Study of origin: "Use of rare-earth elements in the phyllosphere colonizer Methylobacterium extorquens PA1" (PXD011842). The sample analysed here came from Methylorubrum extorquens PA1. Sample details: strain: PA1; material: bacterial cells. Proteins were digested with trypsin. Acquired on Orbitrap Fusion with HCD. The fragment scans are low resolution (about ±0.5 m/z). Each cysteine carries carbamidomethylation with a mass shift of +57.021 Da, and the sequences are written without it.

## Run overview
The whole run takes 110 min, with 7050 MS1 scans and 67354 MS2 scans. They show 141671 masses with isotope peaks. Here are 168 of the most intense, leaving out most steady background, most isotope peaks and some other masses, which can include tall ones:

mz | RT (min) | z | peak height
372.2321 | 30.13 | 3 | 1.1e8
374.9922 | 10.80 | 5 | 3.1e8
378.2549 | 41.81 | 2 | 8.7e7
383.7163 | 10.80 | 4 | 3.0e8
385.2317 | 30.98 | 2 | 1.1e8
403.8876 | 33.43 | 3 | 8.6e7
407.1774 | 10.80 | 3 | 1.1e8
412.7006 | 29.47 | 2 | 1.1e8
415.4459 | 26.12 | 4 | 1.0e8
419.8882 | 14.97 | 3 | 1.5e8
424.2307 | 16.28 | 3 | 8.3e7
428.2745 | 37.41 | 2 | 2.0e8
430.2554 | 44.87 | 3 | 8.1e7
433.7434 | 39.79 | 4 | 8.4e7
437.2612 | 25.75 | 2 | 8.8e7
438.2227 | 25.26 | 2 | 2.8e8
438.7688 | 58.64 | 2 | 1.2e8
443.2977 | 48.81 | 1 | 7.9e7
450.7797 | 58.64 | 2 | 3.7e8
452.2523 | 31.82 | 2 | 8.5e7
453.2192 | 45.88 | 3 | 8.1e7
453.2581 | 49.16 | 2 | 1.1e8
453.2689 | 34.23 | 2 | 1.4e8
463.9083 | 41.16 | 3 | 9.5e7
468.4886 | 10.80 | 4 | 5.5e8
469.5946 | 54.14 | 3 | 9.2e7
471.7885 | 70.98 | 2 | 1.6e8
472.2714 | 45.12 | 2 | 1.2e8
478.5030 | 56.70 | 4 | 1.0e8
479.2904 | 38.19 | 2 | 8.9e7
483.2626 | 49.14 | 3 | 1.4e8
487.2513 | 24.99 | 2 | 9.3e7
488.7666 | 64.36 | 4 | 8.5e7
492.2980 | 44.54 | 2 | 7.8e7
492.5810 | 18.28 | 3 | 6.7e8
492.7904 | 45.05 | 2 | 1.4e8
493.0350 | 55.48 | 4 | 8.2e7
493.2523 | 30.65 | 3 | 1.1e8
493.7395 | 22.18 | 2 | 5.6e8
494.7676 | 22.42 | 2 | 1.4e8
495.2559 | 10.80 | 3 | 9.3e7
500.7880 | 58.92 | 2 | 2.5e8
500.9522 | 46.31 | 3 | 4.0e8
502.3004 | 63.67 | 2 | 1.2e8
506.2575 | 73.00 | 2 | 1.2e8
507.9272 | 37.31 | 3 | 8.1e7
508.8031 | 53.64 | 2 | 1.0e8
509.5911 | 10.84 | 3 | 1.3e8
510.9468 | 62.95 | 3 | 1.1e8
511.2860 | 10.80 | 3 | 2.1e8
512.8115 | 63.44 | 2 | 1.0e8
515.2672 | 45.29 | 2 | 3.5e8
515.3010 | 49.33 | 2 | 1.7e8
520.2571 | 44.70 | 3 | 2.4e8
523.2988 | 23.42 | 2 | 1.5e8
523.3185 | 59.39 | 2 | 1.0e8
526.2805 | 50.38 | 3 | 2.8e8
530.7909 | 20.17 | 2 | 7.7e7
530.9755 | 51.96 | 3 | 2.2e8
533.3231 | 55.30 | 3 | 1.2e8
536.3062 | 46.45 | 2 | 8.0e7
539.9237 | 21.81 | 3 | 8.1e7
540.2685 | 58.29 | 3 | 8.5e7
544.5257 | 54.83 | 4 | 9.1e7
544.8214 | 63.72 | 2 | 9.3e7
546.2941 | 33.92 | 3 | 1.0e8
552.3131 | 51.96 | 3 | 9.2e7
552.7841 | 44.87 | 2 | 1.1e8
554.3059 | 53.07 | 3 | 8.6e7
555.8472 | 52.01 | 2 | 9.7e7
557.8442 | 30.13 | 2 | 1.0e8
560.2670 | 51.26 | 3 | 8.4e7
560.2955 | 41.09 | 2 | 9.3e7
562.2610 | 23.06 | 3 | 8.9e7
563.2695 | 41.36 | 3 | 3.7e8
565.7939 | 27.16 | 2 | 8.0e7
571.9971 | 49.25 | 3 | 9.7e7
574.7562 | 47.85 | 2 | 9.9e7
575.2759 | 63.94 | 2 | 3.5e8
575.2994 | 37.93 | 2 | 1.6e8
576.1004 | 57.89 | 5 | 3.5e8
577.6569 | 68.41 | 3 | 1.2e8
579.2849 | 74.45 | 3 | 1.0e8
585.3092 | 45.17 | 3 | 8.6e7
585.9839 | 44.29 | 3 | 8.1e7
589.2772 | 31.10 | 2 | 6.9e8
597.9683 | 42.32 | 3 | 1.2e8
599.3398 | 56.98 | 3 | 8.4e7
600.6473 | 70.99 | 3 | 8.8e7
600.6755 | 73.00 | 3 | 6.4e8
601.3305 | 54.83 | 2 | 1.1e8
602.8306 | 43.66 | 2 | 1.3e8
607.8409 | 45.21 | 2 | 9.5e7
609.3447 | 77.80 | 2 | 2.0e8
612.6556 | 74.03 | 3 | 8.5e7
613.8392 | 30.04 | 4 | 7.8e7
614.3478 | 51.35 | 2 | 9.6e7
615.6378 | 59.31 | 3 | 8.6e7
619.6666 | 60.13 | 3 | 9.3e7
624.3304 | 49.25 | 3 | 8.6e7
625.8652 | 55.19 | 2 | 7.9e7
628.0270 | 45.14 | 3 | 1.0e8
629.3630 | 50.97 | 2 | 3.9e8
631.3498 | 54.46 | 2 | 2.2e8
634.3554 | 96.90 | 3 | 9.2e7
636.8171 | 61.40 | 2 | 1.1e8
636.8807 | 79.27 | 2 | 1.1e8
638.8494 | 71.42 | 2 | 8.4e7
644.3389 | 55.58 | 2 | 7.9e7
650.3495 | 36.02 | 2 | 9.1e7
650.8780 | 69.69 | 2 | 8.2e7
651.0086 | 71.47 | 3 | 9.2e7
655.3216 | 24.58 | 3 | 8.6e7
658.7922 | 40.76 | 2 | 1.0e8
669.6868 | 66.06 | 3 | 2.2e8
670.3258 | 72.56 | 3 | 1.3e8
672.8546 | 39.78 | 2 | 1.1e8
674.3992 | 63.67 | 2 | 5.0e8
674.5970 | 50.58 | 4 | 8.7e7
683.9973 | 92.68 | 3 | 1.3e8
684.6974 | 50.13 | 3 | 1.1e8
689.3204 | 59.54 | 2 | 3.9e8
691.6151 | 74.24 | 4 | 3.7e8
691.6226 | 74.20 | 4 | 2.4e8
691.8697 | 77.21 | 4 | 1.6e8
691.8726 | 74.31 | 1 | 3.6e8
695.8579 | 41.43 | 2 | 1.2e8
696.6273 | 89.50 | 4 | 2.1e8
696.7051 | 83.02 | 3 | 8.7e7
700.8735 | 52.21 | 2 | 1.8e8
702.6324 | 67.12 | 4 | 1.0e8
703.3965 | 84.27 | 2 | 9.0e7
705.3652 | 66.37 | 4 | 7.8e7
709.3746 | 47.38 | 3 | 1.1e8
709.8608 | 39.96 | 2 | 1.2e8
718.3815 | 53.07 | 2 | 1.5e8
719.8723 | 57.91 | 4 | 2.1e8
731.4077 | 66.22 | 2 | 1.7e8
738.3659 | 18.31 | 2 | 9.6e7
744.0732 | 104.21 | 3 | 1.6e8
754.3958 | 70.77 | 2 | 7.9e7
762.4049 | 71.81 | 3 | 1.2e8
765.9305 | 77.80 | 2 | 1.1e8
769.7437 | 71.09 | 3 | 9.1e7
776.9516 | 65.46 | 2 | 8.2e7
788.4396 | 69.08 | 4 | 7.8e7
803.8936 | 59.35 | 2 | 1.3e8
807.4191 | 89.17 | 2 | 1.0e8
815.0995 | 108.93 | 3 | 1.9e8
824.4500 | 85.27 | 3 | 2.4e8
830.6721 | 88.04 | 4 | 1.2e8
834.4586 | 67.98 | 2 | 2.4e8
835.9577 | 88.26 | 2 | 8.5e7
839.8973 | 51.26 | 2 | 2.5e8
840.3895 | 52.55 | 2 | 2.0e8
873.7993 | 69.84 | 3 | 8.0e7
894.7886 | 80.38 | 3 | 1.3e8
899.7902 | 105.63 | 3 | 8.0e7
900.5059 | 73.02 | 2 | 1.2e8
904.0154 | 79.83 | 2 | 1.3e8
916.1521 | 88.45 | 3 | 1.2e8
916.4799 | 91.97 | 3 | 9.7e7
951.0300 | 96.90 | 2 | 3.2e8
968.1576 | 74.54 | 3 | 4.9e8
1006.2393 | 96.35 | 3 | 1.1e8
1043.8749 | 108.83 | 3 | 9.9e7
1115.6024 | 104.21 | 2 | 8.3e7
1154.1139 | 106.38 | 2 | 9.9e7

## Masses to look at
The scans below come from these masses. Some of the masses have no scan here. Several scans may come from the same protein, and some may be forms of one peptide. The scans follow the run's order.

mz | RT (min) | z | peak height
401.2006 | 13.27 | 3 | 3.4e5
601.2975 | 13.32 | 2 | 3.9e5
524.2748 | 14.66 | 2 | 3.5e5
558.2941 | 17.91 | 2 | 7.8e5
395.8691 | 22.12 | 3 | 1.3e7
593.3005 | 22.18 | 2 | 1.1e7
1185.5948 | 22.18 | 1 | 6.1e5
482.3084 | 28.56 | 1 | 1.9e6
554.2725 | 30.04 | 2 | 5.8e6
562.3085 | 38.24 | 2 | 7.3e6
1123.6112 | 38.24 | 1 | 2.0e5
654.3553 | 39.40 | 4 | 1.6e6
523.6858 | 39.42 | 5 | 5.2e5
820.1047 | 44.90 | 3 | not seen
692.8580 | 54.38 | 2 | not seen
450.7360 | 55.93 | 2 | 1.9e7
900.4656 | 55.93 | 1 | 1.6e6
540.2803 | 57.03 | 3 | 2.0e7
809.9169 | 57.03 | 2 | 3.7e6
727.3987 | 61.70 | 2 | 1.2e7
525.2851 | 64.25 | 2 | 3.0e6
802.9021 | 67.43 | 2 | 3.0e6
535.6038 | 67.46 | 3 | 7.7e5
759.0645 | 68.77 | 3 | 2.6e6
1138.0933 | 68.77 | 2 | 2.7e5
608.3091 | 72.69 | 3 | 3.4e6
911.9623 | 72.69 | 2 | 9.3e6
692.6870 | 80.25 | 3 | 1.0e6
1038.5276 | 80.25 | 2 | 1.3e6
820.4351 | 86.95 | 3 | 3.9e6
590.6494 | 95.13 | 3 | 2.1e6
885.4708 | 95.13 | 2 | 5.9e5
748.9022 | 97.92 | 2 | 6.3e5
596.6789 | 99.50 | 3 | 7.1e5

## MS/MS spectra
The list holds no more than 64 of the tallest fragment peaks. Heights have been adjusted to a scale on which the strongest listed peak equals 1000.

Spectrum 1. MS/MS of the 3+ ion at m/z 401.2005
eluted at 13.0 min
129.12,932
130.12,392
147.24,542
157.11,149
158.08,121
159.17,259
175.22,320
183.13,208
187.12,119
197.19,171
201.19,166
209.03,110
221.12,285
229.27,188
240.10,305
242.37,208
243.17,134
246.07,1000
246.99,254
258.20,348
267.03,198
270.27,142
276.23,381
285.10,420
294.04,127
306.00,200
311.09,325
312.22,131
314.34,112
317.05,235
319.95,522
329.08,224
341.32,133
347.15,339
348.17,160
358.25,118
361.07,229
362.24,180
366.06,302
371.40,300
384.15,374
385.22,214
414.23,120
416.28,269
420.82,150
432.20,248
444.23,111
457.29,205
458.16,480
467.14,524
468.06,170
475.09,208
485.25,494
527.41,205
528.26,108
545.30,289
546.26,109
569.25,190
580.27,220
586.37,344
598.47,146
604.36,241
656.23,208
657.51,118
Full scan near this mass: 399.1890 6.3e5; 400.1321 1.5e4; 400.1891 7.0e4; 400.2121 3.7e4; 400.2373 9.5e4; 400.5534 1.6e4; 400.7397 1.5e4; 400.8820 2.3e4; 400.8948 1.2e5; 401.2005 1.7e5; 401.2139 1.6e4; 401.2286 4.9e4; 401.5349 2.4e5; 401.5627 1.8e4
Top candidate: M[+15.9949]HVTIEQAEK [almost certain, 98%]
Assignments: 147.24 is y1, 276.23 is y2, 347.15 is y3, 604.36 is y5, 285.10 is b2, 384.15 is b3, 485.25 is b4, 129.12 is y1-H2O, 580.27 is b5-H2O

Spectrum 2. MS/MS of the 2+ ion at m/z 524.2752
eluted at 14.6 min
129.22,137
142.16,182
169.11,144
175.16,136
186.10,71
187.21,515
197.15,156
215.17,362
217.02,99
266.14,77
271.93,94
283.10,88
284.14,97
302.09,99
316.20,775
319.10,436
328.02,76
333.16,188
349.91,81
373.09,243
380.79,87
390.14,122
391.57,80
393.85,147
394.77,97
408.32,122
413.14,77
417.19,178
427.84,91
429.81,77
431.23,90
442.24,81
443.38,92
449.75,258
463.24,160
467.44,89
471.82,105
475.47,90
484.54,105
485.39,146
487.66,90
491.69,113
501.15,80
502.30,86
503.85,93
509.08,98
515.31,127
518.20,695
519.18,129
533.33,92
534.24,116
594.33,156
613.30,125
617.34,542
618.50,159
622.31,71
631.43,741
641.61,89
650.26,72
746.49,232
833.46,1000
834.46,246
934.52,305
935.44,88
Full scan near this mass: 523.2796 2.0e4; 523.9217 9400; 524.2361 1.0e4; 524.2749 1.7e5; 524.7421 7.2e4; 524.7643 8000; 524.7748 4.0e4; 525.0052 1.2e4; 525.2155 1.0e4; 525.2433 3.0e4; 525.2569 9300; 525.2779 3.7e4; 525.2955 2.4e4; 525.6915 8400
Top candidate: ITSEVGQGTR [almost certain, 98%]
Assignments: 175.16 is y1, 333.16 is y3, 518.20 is y5, 617.34 is y6, 746.49 is y7, 833.46 is y8, 417.19 is y8(2+), 934.52 is y9, 215.17 is b2, 302.09 is b3, 431.23 is b4, 316.20 is y3-NH3, 501.15 is y5-NH3, 197.15 is b2-H2O, 284.14 is b3-H2O, 413.14 is b4-H2O, 187.21 is a2, 502.30 is a5, 515.31 is precursor-H2O(2+), 519.18 is y5+i, 618.50 is y6+i, 834.46 is y8+i, 935.44 is y9+i

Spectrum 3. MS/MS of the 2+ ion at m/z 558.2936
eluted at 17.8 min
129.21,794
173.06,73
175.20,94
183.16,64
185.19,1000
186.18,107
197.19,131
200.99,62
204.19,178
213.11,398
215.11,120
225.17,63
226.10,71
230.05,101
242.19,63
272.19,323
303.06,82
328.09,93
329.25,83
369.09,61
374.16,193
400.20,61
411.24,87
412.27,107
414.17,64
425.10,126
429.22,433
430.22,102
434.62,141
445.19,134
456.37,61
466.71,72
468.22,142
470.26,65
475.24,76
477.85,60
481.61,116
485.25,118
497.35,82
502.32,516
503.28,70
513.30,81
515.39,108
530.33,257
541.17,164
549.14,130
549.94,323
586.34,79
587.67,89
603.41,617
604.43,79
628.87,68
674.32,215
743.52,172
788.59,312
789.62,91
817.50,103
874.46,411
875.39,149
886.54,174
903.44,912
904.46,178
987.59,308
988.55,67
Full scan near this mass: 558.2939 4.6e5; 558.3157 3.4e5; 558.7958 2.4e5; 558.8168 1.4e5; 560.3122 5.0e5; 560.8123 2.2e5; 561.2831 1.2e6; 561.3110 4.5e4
Top candidate: LVDNATGAAQR [almost certain, 99%]
Assignments: 175.20 is y1, 303.06 is y2, 374.16 is y3, 445.19 is y4, 502.32 is y5, 603.41 is y6, 674.32 is y7, 788.59 is y8, 903.44 is y9, 213.11 is b2, 328.09 is b3, 513.30 is b5, 425.10 is b4-NH3, 185.19 is a2, 414.17 is a4, 485.25 is y5-NH3 or a5, 549.14 is precursor-H2O(2+), 503.28 is y5+i, 604.43 is y6+i, 789.62 is y8+i, 904.46 is y9+i

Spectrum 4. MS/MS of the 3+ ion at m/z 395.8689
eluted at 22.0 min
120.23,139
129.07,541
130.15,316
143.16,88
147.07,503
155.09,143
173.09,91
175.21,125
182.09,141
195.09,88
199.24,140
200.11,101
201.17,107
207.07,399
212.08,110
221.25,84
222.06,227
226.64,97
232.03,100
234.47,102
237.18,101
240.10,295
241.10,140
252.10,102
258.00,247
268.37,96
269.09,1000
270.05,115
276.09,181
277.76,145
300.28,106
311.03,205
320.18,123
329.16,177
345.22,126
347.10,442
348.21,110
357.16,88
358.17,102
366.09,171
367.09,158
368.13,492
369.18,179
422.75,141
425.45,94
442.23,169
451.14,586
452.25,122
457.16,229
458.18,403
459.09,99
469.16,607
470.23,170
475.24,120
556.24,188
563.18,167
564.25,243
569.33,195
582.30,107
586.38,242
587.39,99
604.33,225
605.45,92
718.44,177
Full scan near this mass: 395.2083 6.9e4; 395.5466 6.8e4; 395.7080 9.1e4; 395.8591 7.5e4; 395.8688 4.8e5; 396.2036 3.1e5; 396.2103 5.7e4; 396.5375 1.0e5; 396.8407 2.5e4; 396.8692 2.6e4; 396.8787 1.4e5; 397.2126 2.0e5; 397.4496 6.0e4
Compared with scan 1, this peptide measures about 15.99 Da lighter. Shared peaks include that scan's y1, y2, y3 and y5. Moved by the same mass: scan 1's b2 to 269.09, b3 to 368.13, b4 to 469.16.
Top candidate: MHVTIEQAEK [almost certain, 99%]
Assignments: 147.07 is y1, 276.09 is y2, 347.10 is y3, 475.24 is y4, 604.33 is y5, 269.09 is b2, 368.13 is b3, 469.16 is b4, 582.30 is b5, 129.07 is y1-H2O, 329.16 is y3-H2O, 457.16 is y4-H2O, 458.18 is y4-NH3, 451.14 is b4-H2O, 452.25 is b4-H2O+i, 459.09 is y4-NH3+i, 470.23 is b4+i, 605.45 is y5+i

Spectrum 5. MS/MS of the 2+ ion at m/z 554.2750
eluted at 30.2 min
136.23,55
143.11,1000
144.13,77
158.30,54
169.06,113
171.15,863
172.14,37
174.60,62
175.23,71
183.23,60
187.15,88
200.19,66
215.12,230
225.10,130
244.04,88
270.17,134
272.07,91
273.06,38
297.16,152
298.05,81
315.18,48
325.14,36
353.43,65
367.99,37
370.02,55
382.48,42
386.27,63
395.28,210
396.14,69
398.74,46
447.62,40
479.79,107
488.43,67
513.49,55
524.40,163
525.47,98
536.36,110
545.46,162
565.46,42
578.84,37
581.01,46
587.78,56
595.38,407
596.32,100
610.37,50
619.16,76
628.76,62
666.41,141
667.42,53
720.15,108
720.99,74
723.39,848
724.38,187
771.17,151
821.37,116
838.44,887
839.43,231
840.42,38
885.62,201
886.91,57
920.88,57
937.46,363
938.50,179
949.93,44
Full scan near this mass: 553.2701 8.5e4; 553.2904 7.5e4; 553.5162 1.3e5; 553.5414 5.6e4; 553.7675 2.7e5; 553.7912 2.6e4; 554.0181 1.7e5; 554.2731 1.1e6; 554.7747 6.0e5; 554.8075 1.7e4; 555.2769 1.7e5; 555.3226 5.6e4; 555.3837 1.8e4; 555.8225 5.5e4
Top candidate: AVVDGAAEYGR [almost certain, 99%]
Assignments: 175.23 is y1, 395.28 is y3, 524.40 is y4, 595.38 is y5, 666.41 is y6, 723.39 is y7, 838.44 is y8, 937.46 is y9, 171.15 is b2, 270.17 is b3, 215.12 is y2-NH3, 821.37 is y8-NH3, 143.11 is a2, 545.46 is precursor-H2O(2+), 136.23 is imm(Y), 396.14 is y3+i, 596.32 is y5+i, 667.42 is y6+i, 724.38 is y7+i, 839.43 is y8+i, 938.50 is y9+i

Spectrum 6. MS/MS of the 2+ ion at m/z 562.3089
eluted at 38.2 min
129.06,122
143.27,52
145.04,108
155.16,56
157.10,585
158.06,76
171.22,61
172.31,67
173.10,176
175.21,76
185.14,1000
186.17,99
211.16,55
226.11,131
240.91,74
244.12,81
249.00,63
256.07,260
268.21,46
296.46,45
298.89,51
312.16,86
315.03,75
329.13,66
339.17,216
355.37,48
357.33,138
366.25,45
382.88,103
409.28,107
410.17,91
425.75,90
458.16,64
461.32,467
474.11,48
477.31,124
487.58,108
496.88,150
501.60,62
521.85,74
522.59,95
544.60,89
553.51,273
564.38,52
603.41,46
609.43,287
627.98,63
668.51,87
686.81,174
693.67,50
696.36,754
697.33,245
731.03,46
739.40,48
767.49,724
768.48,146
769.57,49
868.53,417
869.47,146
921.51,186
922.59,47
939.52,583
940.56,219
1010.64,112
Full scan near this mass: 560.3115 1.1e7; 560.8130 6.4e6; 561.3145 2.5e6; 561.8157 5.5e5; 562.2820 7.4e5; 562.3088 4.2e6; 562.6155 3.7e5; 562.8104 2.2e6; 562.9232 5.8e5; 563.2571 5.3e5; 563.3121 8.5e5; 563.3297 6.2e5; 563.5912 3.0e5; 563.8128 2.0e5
Top candidate: LAATASSLYAR [almost certain, 99%]
Assignments: 175.21 is y1, 409.28 is y3, 609.43 is y5, 696.36 is y6, 767.49 is y7, 868.53 is y8, 939.52 is y9, 1010.64 is y10, 185.14 is b2, 357.33 is b4, 425.75 is y8-H2O(2+), 921.51 is y9-H2O, 461.32 is y9-H2O(2+), 157.10 is a2 or y1-H2O, 553.51 is precursor-H2O(2+), 697.33 is y6+i, 768.48 is y7+i, 869.47 is y8+i, 940.56 is y9+i

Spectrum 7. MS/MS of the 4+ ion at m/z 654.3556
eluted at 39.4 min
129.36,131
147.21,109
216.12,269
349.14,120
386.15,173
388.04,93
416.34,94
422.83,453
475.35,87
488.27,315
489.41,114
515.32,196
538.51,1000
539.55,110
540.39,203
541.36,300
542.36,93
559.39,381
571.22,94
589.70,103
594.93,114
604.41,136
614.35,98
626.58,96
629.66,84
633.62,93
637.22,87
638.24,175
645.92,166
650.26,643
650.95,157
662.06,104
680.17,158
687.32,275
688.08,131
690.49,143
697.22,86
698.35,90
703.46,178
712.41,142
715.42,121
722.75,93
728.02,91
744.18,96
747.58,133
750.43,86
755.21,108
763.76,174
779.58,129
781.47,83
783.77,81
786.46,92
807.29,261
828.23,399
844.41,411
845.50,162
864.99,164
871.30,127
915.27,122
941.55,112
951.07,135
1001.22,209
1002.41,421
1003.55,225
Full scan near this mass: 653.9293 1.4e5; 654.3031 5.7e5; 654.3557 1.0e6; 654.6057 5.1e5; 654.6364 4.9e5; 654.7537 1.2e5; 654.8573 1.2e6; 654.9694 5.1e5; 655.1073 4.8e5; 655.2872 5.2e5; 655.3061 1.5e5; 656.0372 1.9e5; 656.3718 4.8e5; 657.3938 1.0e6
Top candidate: RMGAVVTATDVRPATKEQVESLGAK [almost certain, 99%]
Assignments: 147.21 is y1, 475.35 is y5, 604.41 is y6, 703.46 is y7, 807.29 is y15(2+), 538.51 is y15(3+), 915.27 is y17(2+), 1001.22 is y19(2+), 515.32 is b5, 614.35 is b6, 715.42 is b7, 786.46 is b8, 1002.41 is b10, 629.66 is b12(2+), 828.23 is b16(2+), 416.34 is b4 or y8(2+), 650.26 is precursor-H2O(4+), 1003.55 is b10+i

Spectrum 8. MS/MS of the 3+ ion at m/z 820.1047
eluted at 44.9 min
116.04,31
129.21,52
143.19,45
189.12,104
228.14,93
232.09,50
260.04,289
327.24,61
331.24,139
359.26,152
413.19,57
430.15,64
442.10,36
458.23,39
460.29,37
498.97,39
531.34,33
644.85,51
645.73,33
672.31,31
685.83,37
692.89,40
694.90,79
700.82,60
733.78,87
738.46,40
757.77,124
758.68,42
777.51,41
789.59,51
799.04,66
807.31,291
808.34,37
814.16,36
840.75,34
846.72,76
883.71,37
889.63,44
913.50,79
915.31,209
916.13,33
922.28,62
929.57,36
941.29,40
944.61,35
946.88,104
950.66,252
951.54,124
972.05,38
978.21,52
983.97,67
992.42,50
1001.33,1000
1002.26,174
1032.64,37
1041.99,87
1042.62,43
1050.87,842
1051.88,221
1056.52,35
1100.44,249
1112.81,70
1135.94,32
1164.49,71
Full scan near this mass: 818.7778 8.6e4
Against scan 7, this peptide measures about 156.10 Da lighter. Recurring here: that scan's y15(2+), y17(2+) and y19(2+). Moved by the same mass: scan 7's b5 to 359.26 (b4 here).
Top candidate: MGAVVTATDVRPATKEQVESLGAK [almost certain, 99%]
Assignments: 807.31 is y15(2+), 915.31 is y17(2+), 950.66 is y18(2+), 1001.33 is y19(2+), 1050.87 is y20(2+), 1100.44 is y21(2+), 733.78 is y21(3+), 1135.94 is y22(2+), 1164.49 is y23(2+), 189.12 is b2, 260.04 is b3, 359.26 is b4, 232.09 is a3, 331.24 is a4, 757.77 is y14(2+) or y22(3+), 1041.99 is y20-H2O(2+) or y20-NH3(2+)

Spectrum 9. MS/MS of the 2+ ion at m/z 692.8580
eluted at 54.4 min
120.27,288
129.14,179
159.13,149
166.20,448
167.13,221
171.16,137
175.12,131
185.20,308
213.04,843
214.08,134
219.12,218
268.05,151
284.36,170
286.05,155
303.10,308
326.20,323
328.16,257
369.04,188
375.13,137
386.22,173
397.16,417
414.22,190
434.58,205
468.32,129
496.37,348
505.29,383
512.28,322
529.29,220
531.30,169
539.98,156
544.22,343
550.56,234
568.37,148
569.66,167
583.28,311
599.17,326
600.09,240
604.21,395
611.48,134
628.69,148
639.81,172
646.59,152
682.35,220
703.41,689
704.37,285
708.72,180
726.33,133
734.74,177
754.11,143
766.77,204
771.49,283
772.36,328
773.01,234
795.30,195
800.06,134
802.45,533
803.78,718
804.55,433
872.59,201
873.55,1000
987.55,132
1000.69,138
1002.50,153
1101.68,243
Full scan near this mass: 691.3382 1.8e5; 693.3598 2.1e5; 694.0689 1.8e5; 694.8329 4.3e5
Top candidate: ADPDIAVVVSDQR [almost certain, 99%]
Assignments: 175.12 is y1, 303.10 is y2, 505.29 is y4, 604.21 is y5, 703.41 is y6, 802.45 is y7, 873.55 is y8, 1101.68 is y10, 512.28 is b5, 583.28 is b6, 682.35 is b7, 159.13 is a2, 704.37 is y6+i

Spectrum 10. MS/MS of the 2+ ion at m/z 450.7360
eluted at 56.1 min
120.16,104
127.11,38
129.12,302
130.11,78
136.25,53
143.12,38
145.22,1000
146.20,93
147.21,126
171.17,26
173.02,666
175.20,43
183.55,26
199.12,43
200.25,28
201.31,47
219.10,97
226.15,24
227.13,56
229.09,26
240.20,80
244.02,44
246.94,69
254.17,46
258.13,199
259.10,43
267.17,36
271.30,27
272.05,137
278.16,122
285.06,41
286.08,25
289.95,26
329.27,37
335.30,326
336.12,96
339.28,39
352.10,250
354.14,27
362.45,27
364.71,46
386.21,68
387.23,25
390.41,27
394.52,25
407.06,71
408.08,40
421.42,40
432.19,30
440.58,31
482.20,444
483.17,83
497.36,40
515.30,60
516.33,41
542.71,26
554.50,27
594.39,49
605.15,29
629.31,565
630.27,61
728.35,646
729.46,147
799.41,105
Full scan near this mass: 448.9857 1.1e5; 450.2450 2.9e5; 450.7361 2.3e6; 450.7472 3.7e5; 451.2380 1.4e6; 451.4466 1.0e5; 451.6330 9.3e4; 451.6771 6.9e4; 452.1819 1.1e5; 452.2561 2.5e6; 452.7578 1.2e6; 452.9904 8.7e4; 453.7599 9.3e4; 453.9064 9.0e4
Top candidate: TAVFFGMK [almost certain, 99%]
Assignments: 147.21 is y1, 278.16 is y2, 335.30 is y3, 482.20 is y4, 629.31 is y5, 728.35 is y6, 364.71 is y6(2+), 799.41 is y7, 173.02 is b2, 272.05 is b3, 129.12 is y1-H2O, 254.17 is b3-H2O, 145.22 is a2, 120.16 is imm(F), 483.17 is y4+i, 630.27 is y5+i, 729.46 is y6+i

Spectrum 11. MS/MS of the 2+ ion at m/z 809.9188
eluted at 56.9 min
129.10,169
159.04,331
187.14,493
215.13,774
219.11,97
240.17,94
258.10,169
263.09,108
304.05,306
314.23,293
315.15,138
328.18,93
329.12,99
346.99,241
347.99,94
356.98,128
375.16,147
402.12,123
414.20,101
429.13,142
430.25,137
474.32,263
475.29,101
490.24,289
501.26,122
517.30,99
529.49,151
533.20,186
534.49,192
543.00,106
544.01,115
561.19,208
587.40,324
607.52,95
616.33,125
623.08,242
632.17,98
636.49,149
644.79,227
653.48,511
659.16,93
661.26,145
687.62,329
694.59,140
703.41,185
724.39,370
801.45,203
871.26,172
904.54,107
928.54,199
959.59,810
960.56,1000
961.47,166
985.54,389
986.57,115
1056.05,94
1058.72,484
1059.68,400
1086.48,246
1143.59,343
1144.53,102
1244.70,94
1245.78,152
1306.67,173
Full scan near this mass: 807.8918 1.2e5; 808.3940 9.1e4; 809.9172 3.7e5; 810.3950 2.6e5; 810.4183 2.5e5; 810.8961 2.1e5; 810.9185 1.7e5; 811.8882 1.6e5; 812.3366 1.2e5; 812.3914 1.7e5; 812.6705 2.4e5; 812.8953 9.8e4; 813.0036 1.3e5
Top candidate: MDGAWVGSIDIAQKK [highly likely, 90%]
Assignments: 474.32 is y4, 587.40 is y5, 959.59 is y9, 1058.72 is y10, 1244.70 is y11, 623.08 is y11(2+), 304.05 is b3, 375.16 is b4, 561.19 is b5, 129.10 is y1-H2O, 219.11 is a2, 533.20 is a5, 159.04 is imm(W), 475.29 is y4+i, 1059.68 is y10+i

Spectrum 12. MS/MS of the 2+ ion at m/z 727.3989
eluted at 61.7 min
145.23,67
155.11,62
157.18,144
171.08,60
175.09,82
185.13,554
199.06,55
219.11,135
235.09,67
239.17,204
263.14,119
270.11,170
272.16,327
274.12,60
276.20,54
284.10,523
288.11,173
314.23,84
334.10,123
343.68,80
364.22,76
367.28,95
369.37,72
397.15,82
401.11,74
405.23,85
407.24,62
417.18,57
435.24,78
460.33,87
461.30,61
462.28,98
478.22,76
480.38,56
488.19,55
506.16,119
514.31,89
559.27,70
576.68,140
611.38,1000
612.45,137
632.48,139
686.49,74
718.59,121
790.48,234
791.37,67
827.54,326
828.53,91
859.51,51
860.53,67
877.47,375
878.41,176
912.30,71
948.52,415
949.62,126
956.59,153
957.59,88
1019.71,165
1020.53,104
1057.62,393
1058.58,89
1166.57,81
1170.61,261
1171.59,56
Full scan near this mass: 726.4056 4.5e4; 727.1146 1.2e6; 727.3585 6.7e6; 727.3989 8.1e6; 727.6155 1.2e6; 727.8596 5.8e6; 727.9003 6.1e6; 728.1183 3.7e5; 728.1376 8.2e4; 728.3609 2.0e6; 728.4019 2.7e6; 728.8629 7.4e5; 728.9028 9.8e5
Top candidate: IAVLTETDPIEPR [almost certain, 99%]
Assignments: 175.09 is y1, 272.16 is y2, 401.11 is y3, 514.31 is y4, 611.38 is y5, 827.54 is y7, 956.59 is y8, 1057.62 is y9, 1170.61 is y10, 185.13 is b2, 284.10 is b3, 397.15 is b4, 480.38 is b5-H2O, 369.37 is a4, 157.18 is a2 or y1-H2O, 718.59 is precursor-H2O(2+), 612.45 is y5+i, 828.53 is y7+i, 957.59 is y8+i, 1058.58 is y9+i, 1171.59 is y10+i

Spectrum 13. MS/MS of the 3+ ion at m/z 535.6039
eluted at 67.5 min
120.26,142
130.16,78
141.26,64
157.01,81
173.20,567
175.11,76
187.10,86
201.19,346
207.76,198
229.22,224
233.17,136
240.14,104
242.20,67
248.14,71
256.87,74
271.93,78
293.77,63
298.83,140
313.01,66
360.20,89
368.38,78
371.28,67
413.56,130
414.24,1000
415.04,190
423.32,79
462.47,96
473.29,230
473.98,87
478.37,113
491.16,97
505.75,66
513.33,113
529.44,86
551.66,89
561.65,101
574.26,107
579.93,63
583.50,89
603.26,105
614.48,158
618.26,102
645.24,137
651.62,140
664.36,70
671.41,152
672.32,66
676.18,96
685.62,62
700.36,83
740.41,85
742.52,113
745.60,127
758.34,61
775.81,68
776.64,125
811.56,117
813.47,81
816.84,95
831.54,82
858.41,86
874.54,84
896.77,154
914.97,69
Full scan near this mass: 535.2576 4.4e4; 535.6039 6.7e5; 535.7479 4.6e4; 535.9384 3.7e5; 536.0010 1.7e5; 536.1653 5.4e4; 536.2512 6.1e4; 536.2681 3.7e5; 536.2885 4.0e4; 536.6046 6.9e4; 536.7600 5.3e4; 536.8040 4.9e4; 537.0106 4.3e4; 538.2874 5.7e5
Top candidate: SLPMMMTAAGTVPAAR [almost certain, 99%]
Assignments: 175.11 is y1, 414.24 is y4, 207.76 is y4(2+), 513.33 is y5, 614.48 is y6, 671.41 is y7, 742.52 is y8, 813.47 is y9, 201.19 is b2, 229.22 is y2-NH3, 579.93 is y12-H2O(2+), 423.32 is b8-H2O(2+), 173.20 is a2, 672.32 is y7+i

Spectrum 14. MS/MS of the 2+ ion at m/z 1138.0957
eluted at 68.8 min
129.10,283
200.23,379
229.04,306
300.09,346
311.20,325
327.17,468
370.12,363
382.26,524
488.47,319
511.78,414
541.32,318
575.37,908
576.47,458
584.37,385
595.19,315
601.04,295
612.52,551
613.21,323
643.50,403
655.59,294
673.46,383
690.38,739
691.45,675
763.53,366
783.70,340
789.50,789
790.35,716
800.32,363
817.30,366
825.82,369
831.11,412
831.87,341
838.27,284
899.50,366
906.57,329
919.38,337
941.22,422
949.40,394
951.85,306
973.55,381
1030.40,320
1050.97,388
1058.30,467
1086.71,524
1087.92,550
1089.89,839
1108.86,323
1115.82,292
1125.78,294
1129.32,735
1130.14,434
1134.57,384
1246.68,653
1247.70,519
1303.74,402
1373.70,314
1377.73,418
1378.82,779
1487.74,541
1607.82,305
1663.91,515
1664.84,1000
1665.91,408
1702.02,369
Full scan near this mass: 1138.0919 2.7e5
Top candidate: AKAVELGTQMCIAIVDSGGNLK [almost certain, 99%]
Assignments: 488.47 is y5, 575.37 is y6, 690.38 is y7, 789.50 is y8, 973.55 is y10, 1086.71 is y11, 1246.68 is y12, 1377.73 is y13, 1663.91 is y16, 200.23 is b2, 612.52 is b6, 1373.70 is b13, 129.10 is y1-H2O, 1129.32 is precursor-H2O(2+), 576.47 is y6+i, 1247.70 is y12+i

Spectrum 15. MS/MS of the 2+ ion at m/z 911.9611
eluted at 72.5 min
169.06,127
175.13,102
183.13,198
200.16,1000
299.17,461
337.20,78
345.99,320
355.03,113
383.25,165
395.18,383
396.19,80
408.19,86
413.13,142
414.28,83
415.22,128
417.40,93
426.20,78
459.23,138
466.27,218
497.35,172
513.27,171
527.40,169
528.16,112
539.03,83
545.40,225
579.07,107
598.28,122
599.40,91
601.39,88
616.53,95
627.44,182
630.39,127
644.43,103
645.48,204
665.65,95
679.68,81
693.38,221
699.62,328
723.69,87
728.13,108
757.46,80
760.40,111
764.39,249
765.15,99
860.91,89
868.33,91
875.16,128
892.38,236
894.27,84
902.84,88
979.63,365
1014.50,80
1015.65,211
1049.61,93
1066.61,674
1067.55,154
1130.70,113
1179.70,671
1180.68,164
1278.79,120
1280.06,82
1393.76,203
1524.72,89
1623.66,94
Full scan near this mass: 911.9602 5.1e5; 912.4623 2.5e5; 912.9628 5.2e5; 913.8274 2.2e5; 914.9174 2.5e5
Top candidate: AQVMDVLSSQANLAGYR [almost certain, 99%]
Assignments: 175.13 is y1, 395.18 is y3, 466.27 is y4, 693.38 is y6, 764.39 is y7, 892.38 is y8, 979.63 is y9, 1066.61 is y10, 1179.70 is y11, 1278.79 is y12, 1393.76 is y13, 1524.72 is y14, 200.16 is b2, 299.17 is b3, 545.40 is b5, 644.43 is b6, 757.46 is b7, 1130.70 is b11, 183.13 is b2-NH3, 413.13 is b4-NH3, 527.40 is b5-H2O, 627.44 is b6-NH3, 902.84 is precursor-H2O(2+), 396.19 is y3+i, 1067.55 is y10+i, 1180.68 is y11+i

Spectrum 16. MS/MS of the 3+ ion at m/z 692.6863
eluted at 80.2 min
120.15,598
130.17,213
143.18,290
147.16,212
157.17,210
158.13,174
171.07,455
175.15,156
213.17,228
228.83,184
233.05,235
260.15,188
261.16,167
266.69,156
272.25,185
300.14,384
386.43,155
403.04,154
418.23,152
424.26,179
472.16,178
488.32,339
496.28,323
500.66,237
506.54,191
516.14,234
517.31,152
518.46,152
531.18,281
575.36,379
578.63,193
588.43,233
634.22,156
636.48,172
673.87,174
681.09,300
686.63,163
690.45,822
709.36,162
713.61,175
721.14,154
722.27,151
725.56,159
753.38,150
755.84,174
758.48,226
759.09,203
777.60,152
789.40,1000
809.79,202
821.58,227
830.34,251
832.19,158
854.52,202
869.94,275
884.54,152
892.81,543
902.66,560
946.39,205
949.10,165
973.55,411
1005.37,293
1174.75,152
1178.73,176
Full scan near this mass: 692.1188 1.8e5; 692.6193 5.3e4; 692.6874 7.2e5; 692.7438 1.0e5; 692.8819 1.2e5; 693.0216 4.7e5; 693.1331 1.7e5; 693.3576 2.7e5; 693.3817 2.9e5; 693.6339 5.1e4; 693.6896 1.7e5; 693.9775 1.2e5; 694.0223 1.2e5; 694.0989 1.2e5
Compared with scan 14, this peptide measures about 199.14 Da lighter. Recurring here: scan 14's y5, y6, y7, y8 and y10.
Top candidate: AVELGTQMCIAIVDSGGNLK [almost certain, 99%]
Assignments: 147.16 is y1, 260.15 is y2, 488.32 is y5, 575.36 is y6, 690.45 is y7, 789.40 is y8, 902.66 is y9, 973.55 is y10, 753.38 is y14(2+), 171.07 is b2, 300.14 is b3, 830.34 is b8, 884.54 is y9-H2O, 143.18 is a2, 272.25 is a3

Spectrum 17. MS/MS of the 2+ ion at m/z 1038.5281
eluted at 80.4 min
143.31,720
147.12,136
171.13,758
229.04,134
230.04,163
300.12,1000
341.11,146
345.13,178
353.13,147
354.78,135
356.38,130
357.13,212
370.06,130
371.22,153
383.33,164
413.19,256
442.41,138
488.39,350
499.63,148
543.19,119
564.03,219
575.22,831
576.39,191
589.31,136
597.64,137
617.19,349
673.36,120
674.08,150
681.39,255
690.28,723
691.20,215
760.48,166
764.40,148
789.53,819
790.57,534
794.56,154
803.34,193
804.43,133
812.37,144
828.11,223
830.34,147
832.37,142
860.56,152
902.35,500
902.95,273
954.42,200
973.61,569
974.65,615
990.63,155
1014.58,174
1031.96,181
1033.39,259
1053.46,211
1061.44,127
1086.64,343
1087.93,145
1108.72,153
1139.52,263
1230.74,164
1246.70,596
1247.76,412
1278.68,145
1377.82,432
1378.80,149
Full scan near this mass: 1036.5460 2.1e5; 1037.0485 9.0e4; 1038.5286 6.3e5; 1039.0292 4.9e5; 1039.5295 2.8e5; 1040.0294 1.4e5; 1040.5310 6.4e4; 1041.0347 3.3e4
The same neutral mass as scan 16, at another charge and at about the same time. The peaks in common include scan 16's b8, y1, y5, y6, y7, y8, y9 and y10.
Top candidate: AVELGTQMCIAIVDSGGNLK [almost certain, 99%]
Assignments: 147.12 is y1, 488.39 is y5, 575.22 is y6, 690.28 is y7, 789.53 is y8, 902.35 is y9, 973.61 is y10, 1086.64 is y11, 1246.70 is y12, 1377.82 is y13, 832.37 is y16(2+), 171.13 is b2, 300.12 is b3, 413.19 is b4, 830.34 is b8, 990.63 is b9, 356.38 is y3-H2O, 673.36 is y7-NH3, 681.39 is b7-H2O, 812.37 is b8-H2O, 143.31 is a2, 442.41 is a5, 543.19 is a6, 576.39 is y6+i, 691.20 is y7+i, 790.57 is y8+i, 1247.76 is y12+i, 1378.80 is y13+i

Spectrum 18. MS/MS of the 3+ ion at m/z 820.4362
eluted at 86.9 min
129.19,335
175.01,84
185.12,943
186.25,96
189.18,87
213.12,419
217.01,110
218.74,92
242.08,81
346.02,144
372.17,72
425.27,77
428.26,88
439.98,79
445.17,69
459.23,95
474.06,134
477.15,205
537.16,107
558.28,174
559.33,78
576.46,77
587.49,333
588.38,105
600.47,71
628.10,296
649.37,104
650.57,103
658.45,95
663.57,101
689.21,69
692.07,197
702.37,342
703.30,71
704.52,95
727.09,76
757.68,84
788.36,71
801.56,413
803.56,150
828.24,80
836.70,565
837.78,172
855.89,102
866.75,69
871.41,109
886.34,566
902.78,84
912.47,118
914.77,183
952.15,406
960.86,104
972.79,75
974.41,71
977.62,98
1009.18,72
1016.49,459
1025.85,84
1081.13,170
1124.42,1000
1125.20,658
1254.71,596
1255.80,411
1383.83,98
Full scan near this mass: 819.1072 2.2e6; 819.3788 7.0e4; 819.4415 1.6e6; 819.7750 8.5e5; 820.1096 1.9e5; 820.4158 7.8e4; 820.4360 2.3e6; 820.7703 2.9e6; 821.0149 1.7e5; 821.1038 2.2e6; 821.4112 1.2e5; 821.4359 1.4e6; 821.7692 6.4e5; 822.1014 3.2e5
Top candidate: LVSEEMVASMKPGSVLVDLAVER [almost certain, 99%]
Assignments: 175.01 is y1, 587.49 is y5, 702.37 is y6, 801.56 is y7, 914.77 is y8, 1254.71 is y12, 628.10 is y12(2+), 692.07 is y13(2+), 757.68 is y14(2+), 836.70 is y16(2+), 886.34 is y17(2+), 1016.49 is y19(2+), 1124.42 is y21(2+), 213.12 is b2, 558.28 is b5, 689.21 is b6, 788.36 is b7, 185.12 is a2, 474.06 is y4 or b9(2+), 559.33 is b5+i, 588.38 is y5+i, 703.30 is y6+i, 1255.80 is y12+i

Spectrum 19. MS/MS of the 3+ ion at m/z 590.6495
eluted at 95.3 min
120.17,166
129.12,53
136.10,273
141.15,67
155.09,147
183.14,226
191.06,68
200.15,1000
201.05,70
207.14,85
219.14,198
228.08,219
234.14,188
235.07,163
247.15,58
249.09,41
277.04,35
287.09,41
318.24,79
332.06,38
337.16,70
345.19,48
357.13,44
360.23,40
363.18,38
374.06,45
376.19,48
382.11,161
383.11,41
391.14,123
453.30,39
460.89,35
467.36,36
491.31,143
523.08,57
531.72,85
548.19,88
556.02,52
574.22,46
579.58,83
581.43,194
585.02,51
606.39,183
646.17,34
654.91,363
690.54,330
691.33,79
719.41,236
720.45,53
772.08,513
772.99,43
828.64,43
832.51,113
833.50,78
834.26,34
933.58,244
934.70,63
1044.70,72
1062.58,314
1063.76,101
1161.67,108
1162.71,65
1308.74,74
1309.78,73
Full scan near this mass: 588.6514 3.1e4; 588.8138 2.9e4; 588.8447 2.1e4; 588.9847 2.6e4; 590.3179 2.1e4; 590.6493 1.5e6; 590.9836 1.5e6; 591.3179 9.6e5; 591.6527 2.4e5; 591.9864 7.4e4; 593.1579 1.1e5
Top candidate: NLYAFVETLIDKESK [almost certain, 99%]
Assignments: 234.14 is y2, 363.18 is y3, 491.31 is y4, 606.39 is y5, 719.41 is y6, 360.23 is y6(2+), 832.51 is y7, 933.58 is y8, 467.36 is y8(2+), 1062.58 is y9, 531.72 is y9(2+), 1161.67 is y10, 581.43 is y10(2+), 1308.74 is y11, 654.91 is y11(2+), 690.54 is y12(2+), 772.08 is y13(2+), 828.64 is y14(2+), 228.08 is b2, 391.14 is b3, 129.12 is y1-H2O, 345.19 is y3-H2O, 200.15 is a2, 120.17 is imm(F), 136.10 is imm(Y), 720.45 is y6+i, 833.50 is y7+i, 934.70 is y8+i, 1063.76 is y9+i, 1162.71 is y10+i, 1309.78 is y11+i

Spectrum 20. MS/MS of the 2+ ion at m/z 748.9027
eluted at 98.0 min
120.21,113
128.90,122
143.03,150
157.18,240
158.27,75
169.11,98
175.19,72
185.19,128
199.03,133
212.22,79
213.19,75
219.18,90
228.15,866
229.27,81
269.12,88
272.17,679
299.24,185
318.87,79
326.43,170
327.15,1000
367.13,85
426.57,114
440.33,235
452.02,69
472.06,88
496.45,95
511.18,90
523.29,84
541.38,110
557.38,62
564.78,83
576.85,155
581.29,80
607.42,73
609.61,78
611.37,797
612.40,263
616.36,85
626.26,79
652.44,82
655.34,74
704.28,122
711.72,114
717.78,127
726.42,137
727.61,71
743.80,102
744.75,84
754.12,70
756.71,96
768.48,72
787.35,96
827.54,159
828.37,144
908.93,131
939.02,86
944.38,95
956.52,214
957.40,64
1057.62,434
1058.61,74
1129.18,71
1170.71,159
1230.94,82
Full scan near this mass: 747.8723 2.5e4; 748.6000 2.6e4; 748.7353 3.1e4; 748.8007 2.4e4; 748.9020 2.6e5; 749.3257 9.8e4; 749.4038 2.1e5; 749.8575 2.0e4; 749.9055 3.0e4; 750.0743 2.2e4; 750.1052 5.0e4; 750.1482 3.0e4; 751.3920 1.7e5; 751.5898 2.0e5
Relative to scan 12, the neutral mass is about 43.01 Da heavier. Recurring here: that scan's y1, y2, y5, y7, y8, y9 and y10. Shifted by that mass: that scan's b2 to 228.15, b3 to 327.15, b4 to 440.33.
Top candidate: [+43.0058]-IAVLTETDPIEPR [highly likely, 90%]
Assignments: 175.19 is y1, 272.17 is y2, 611.37 is y5, 726.42 is y6, 827.54 is y7, 956.52 is y8, 1057.62 is y9, 1170.71 is y10, 157.18 is b1, 228.15 is b2, 327.15 is b3, 440.33 is b4, 541.38 is b5, 523.29 is b5-H2O, 652.44 is b6-H2O, 299.24 is a3, 612.40 is y5+i, 727.61 is y6+i, 957.40 is y8+i, 1058.61 is y9+i

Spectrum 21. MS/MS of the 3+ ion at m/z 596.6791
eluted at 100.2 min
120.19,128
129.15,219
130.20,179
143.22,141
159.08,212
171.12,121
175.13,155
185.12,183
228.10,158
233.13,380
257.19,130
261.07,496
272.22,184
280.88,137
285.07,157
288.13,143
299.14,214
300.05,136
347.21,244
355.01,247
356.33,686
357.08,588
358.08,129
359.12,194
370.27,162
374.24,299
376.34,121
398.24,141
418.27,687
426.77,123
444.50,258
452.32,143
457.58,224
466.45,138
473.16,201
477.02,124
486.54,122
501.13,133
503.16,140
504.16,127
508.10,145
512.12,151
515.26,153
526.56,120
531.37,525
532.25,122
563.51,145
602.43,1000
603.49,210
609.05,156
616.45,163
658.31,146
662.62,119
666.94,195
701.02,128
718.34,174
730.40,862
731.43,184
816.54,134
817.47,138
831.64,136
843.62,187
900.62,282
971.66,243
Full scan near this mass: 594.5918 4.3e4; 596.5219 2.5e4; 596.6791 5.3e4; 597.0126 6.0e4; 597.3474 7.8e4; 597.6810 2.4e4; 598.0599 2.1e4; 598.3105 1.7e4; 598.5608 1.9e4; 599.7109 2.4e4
Top candidate: IFIMGVGVAGLQAIATAR [almost certain, 99%]
Assignments: 175.13 is y1, 347.21 is y3, 418.27 is y4, 531.37 is y5, 602.43 is y6, 730.40 is y7, 843.62 is y8, 900.62 is y9, 971.66 is y10, 486.54 is y10(2+), 261.07 is b2, 374.24 is b3, 718.34 is b7, 817.47 is b8, 356.33 is b3-H2O, 233.13 is a2, 120.19 is imm(F), 532.25 is y5+i, 603.49 is y6+i, 731.43 is y7+i

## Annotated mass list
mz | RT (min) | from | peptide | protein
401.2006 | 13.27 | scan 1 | M[+15.9949]HVTIEQAEK | efgA
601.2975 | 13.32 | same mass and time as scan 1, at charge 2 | M[+15.9949]HVTIEQAEK | efgA
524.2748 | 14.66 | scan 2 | ITSEVGQGTR | histidine kinase (A0A1S1P081)
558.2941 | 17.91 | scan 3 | LVDNATGAAQR | histidine kinase (A0A1S1P081)
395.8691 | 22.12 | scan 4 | MHVTIEQAEK | efgA
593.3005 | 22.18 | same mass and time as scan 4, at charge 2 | MHVTIEQAEK | efgA
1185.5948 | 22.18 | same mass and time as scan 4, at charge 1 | MHVTIEQAEK | efgA
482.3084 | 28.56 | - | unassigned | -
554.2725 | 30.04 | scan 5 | AVVDGAAEYGR | NAD(P) transhydrogenase subunit alpha part 1 (A0AAX3WBF7)
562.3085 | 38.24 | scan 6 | LAATASSLYAR | NAD(P) transhydrogenase subunit alpha part 1 (A0AAX3WBF7)
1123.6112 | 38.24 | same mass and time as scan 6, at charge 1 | LAATASSLYAR | NAD(P) transhydrogenase subunit alpha part 1 (A0AAX3WBF7)
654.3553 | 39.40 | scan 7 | RMGAVVTATDVRPATKEQVESLGAK | NAD(P) transhydrogenase subunit alpha part 1 (A0AAX3WBF7)
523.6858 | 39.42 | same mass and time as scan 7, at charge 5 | RMGAVVTATDVRPATKEQVESLGAK | NAD(P) transhydrogenase subunit alpha part 1 (A0AAX3WBF7)
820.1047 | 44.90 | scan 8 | MGAVVTATDVRPATKEQVESLGAK | NAD(P) transhydrogenase subunit alpha part 1 (A0AAX3WBF7)
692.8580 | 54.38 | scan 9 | ADPDIAVVVSDQR | histidine kinase (A0A1S1P081)
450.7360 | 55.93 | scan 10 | TAVFFGMK | efgA
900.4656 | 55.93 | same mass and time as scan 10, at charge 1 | TAVFFGMK | efgA
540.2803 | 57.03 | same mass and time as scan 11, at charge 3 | MDGAWVGSIDIAQKK | efgA
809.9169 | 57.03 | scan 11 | MDGAWVGSIDIAQKK | efgA
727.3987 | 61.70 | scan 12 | IAVLTETDPIEPR | NAD(P) transhydrogenase subunit alpha part 1 (A0AAX3WBF7)
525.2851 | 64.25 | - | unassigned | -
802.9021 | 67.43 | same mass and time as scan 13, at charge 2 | SLPMMMTAAGTVPAAR | NAD(P) transhydrogenase subunit alpha part 1 (A0AAX3WBF7)
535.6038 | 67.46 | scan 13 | SLPMMMTAAGTVPAAR | NAD(P) transhydrogenase subunit alpha part 1 (A0AAX3WBF7)
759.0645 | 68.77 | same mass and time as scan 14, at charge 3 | AKAVELGTQMCIAIVDSGGNLK | efgA
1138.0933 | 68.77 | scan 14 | AKAVELGTQMCIAIVDSGGNLK | efgA
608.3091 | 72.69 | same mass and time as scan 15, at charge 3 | AQVMDVLSSQANLAGYR | NAD(P) transhydrogenase subunit alpha part 1 (A0AAX3WBF7)
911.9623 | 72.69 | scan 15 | AQVMDVLSSQANLAGYR | NAD(P) transhydrogenase subunit alpha part 1 (A0AAX3WBF7)
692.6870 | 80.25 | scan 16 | AVELGTQMCIAIVDSGGNLK | efgA
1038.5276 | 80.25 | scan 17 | AVELGTQMCIAIVDSGGNLK | efgA
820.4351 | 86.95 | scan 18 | LVSEEMVASMKPGSVLVDLAVER | NAD(P) transhydrogenase subunit alpha part 1 (A0AAX3WBF7)
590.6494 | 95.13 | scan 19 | NLYAFVETLIDKESK | NAD(P) transhydrogenase subunit alpha part 1 (A0AAX3WBF7)
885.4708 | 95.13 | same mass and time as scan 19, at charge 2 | NLYAFVETLIDKESK | NAD(P) transhydrogenase subunit alpha part 1 (A0AAX3WBF7)
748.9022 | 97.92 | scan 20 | [+43.0058]-IAVLTETDPIEPR | NAD(P) transhydrogenase subunit alpha part 1 (A0AAX3WBF7)
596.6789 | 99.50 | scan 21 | IFIMGVGVAGLQAIATAR | NAD(P) transhydrogenase subunit alpha part 1 (A0AAX3WBF7)

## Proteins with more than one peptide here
- Scans 1, 4, 10, 11, 14, 16 and 17: 5 peptides of Formaldehyde-sensing protein EfgA (efgA, P0DX96, Methylorubrum extorquens). These scans cover residues 1-10, 17-38, 43-57 and 60-67 of its 144 residues.
- Scans 2, 3 and 9: 3 peptides of histidine kinase (BK022_24660, A0A1S1P081, Methylorubrum extorquens). These scans cover residues 44-56, 300-310 and 468-477 of its 622 residues.
- Scans 5, 6, 7, 8, 12, 13, 15, 18, 19, 20 and 21: 10 peptides of NAD(P) transhydrogenase subunit alpha part 1 (KEC54_15500, A0AAX3WBF7, Methylorubrum extorquens). These scans cover residues 3-15, 126-212, 270-292 and 323-348 of its 379 residues.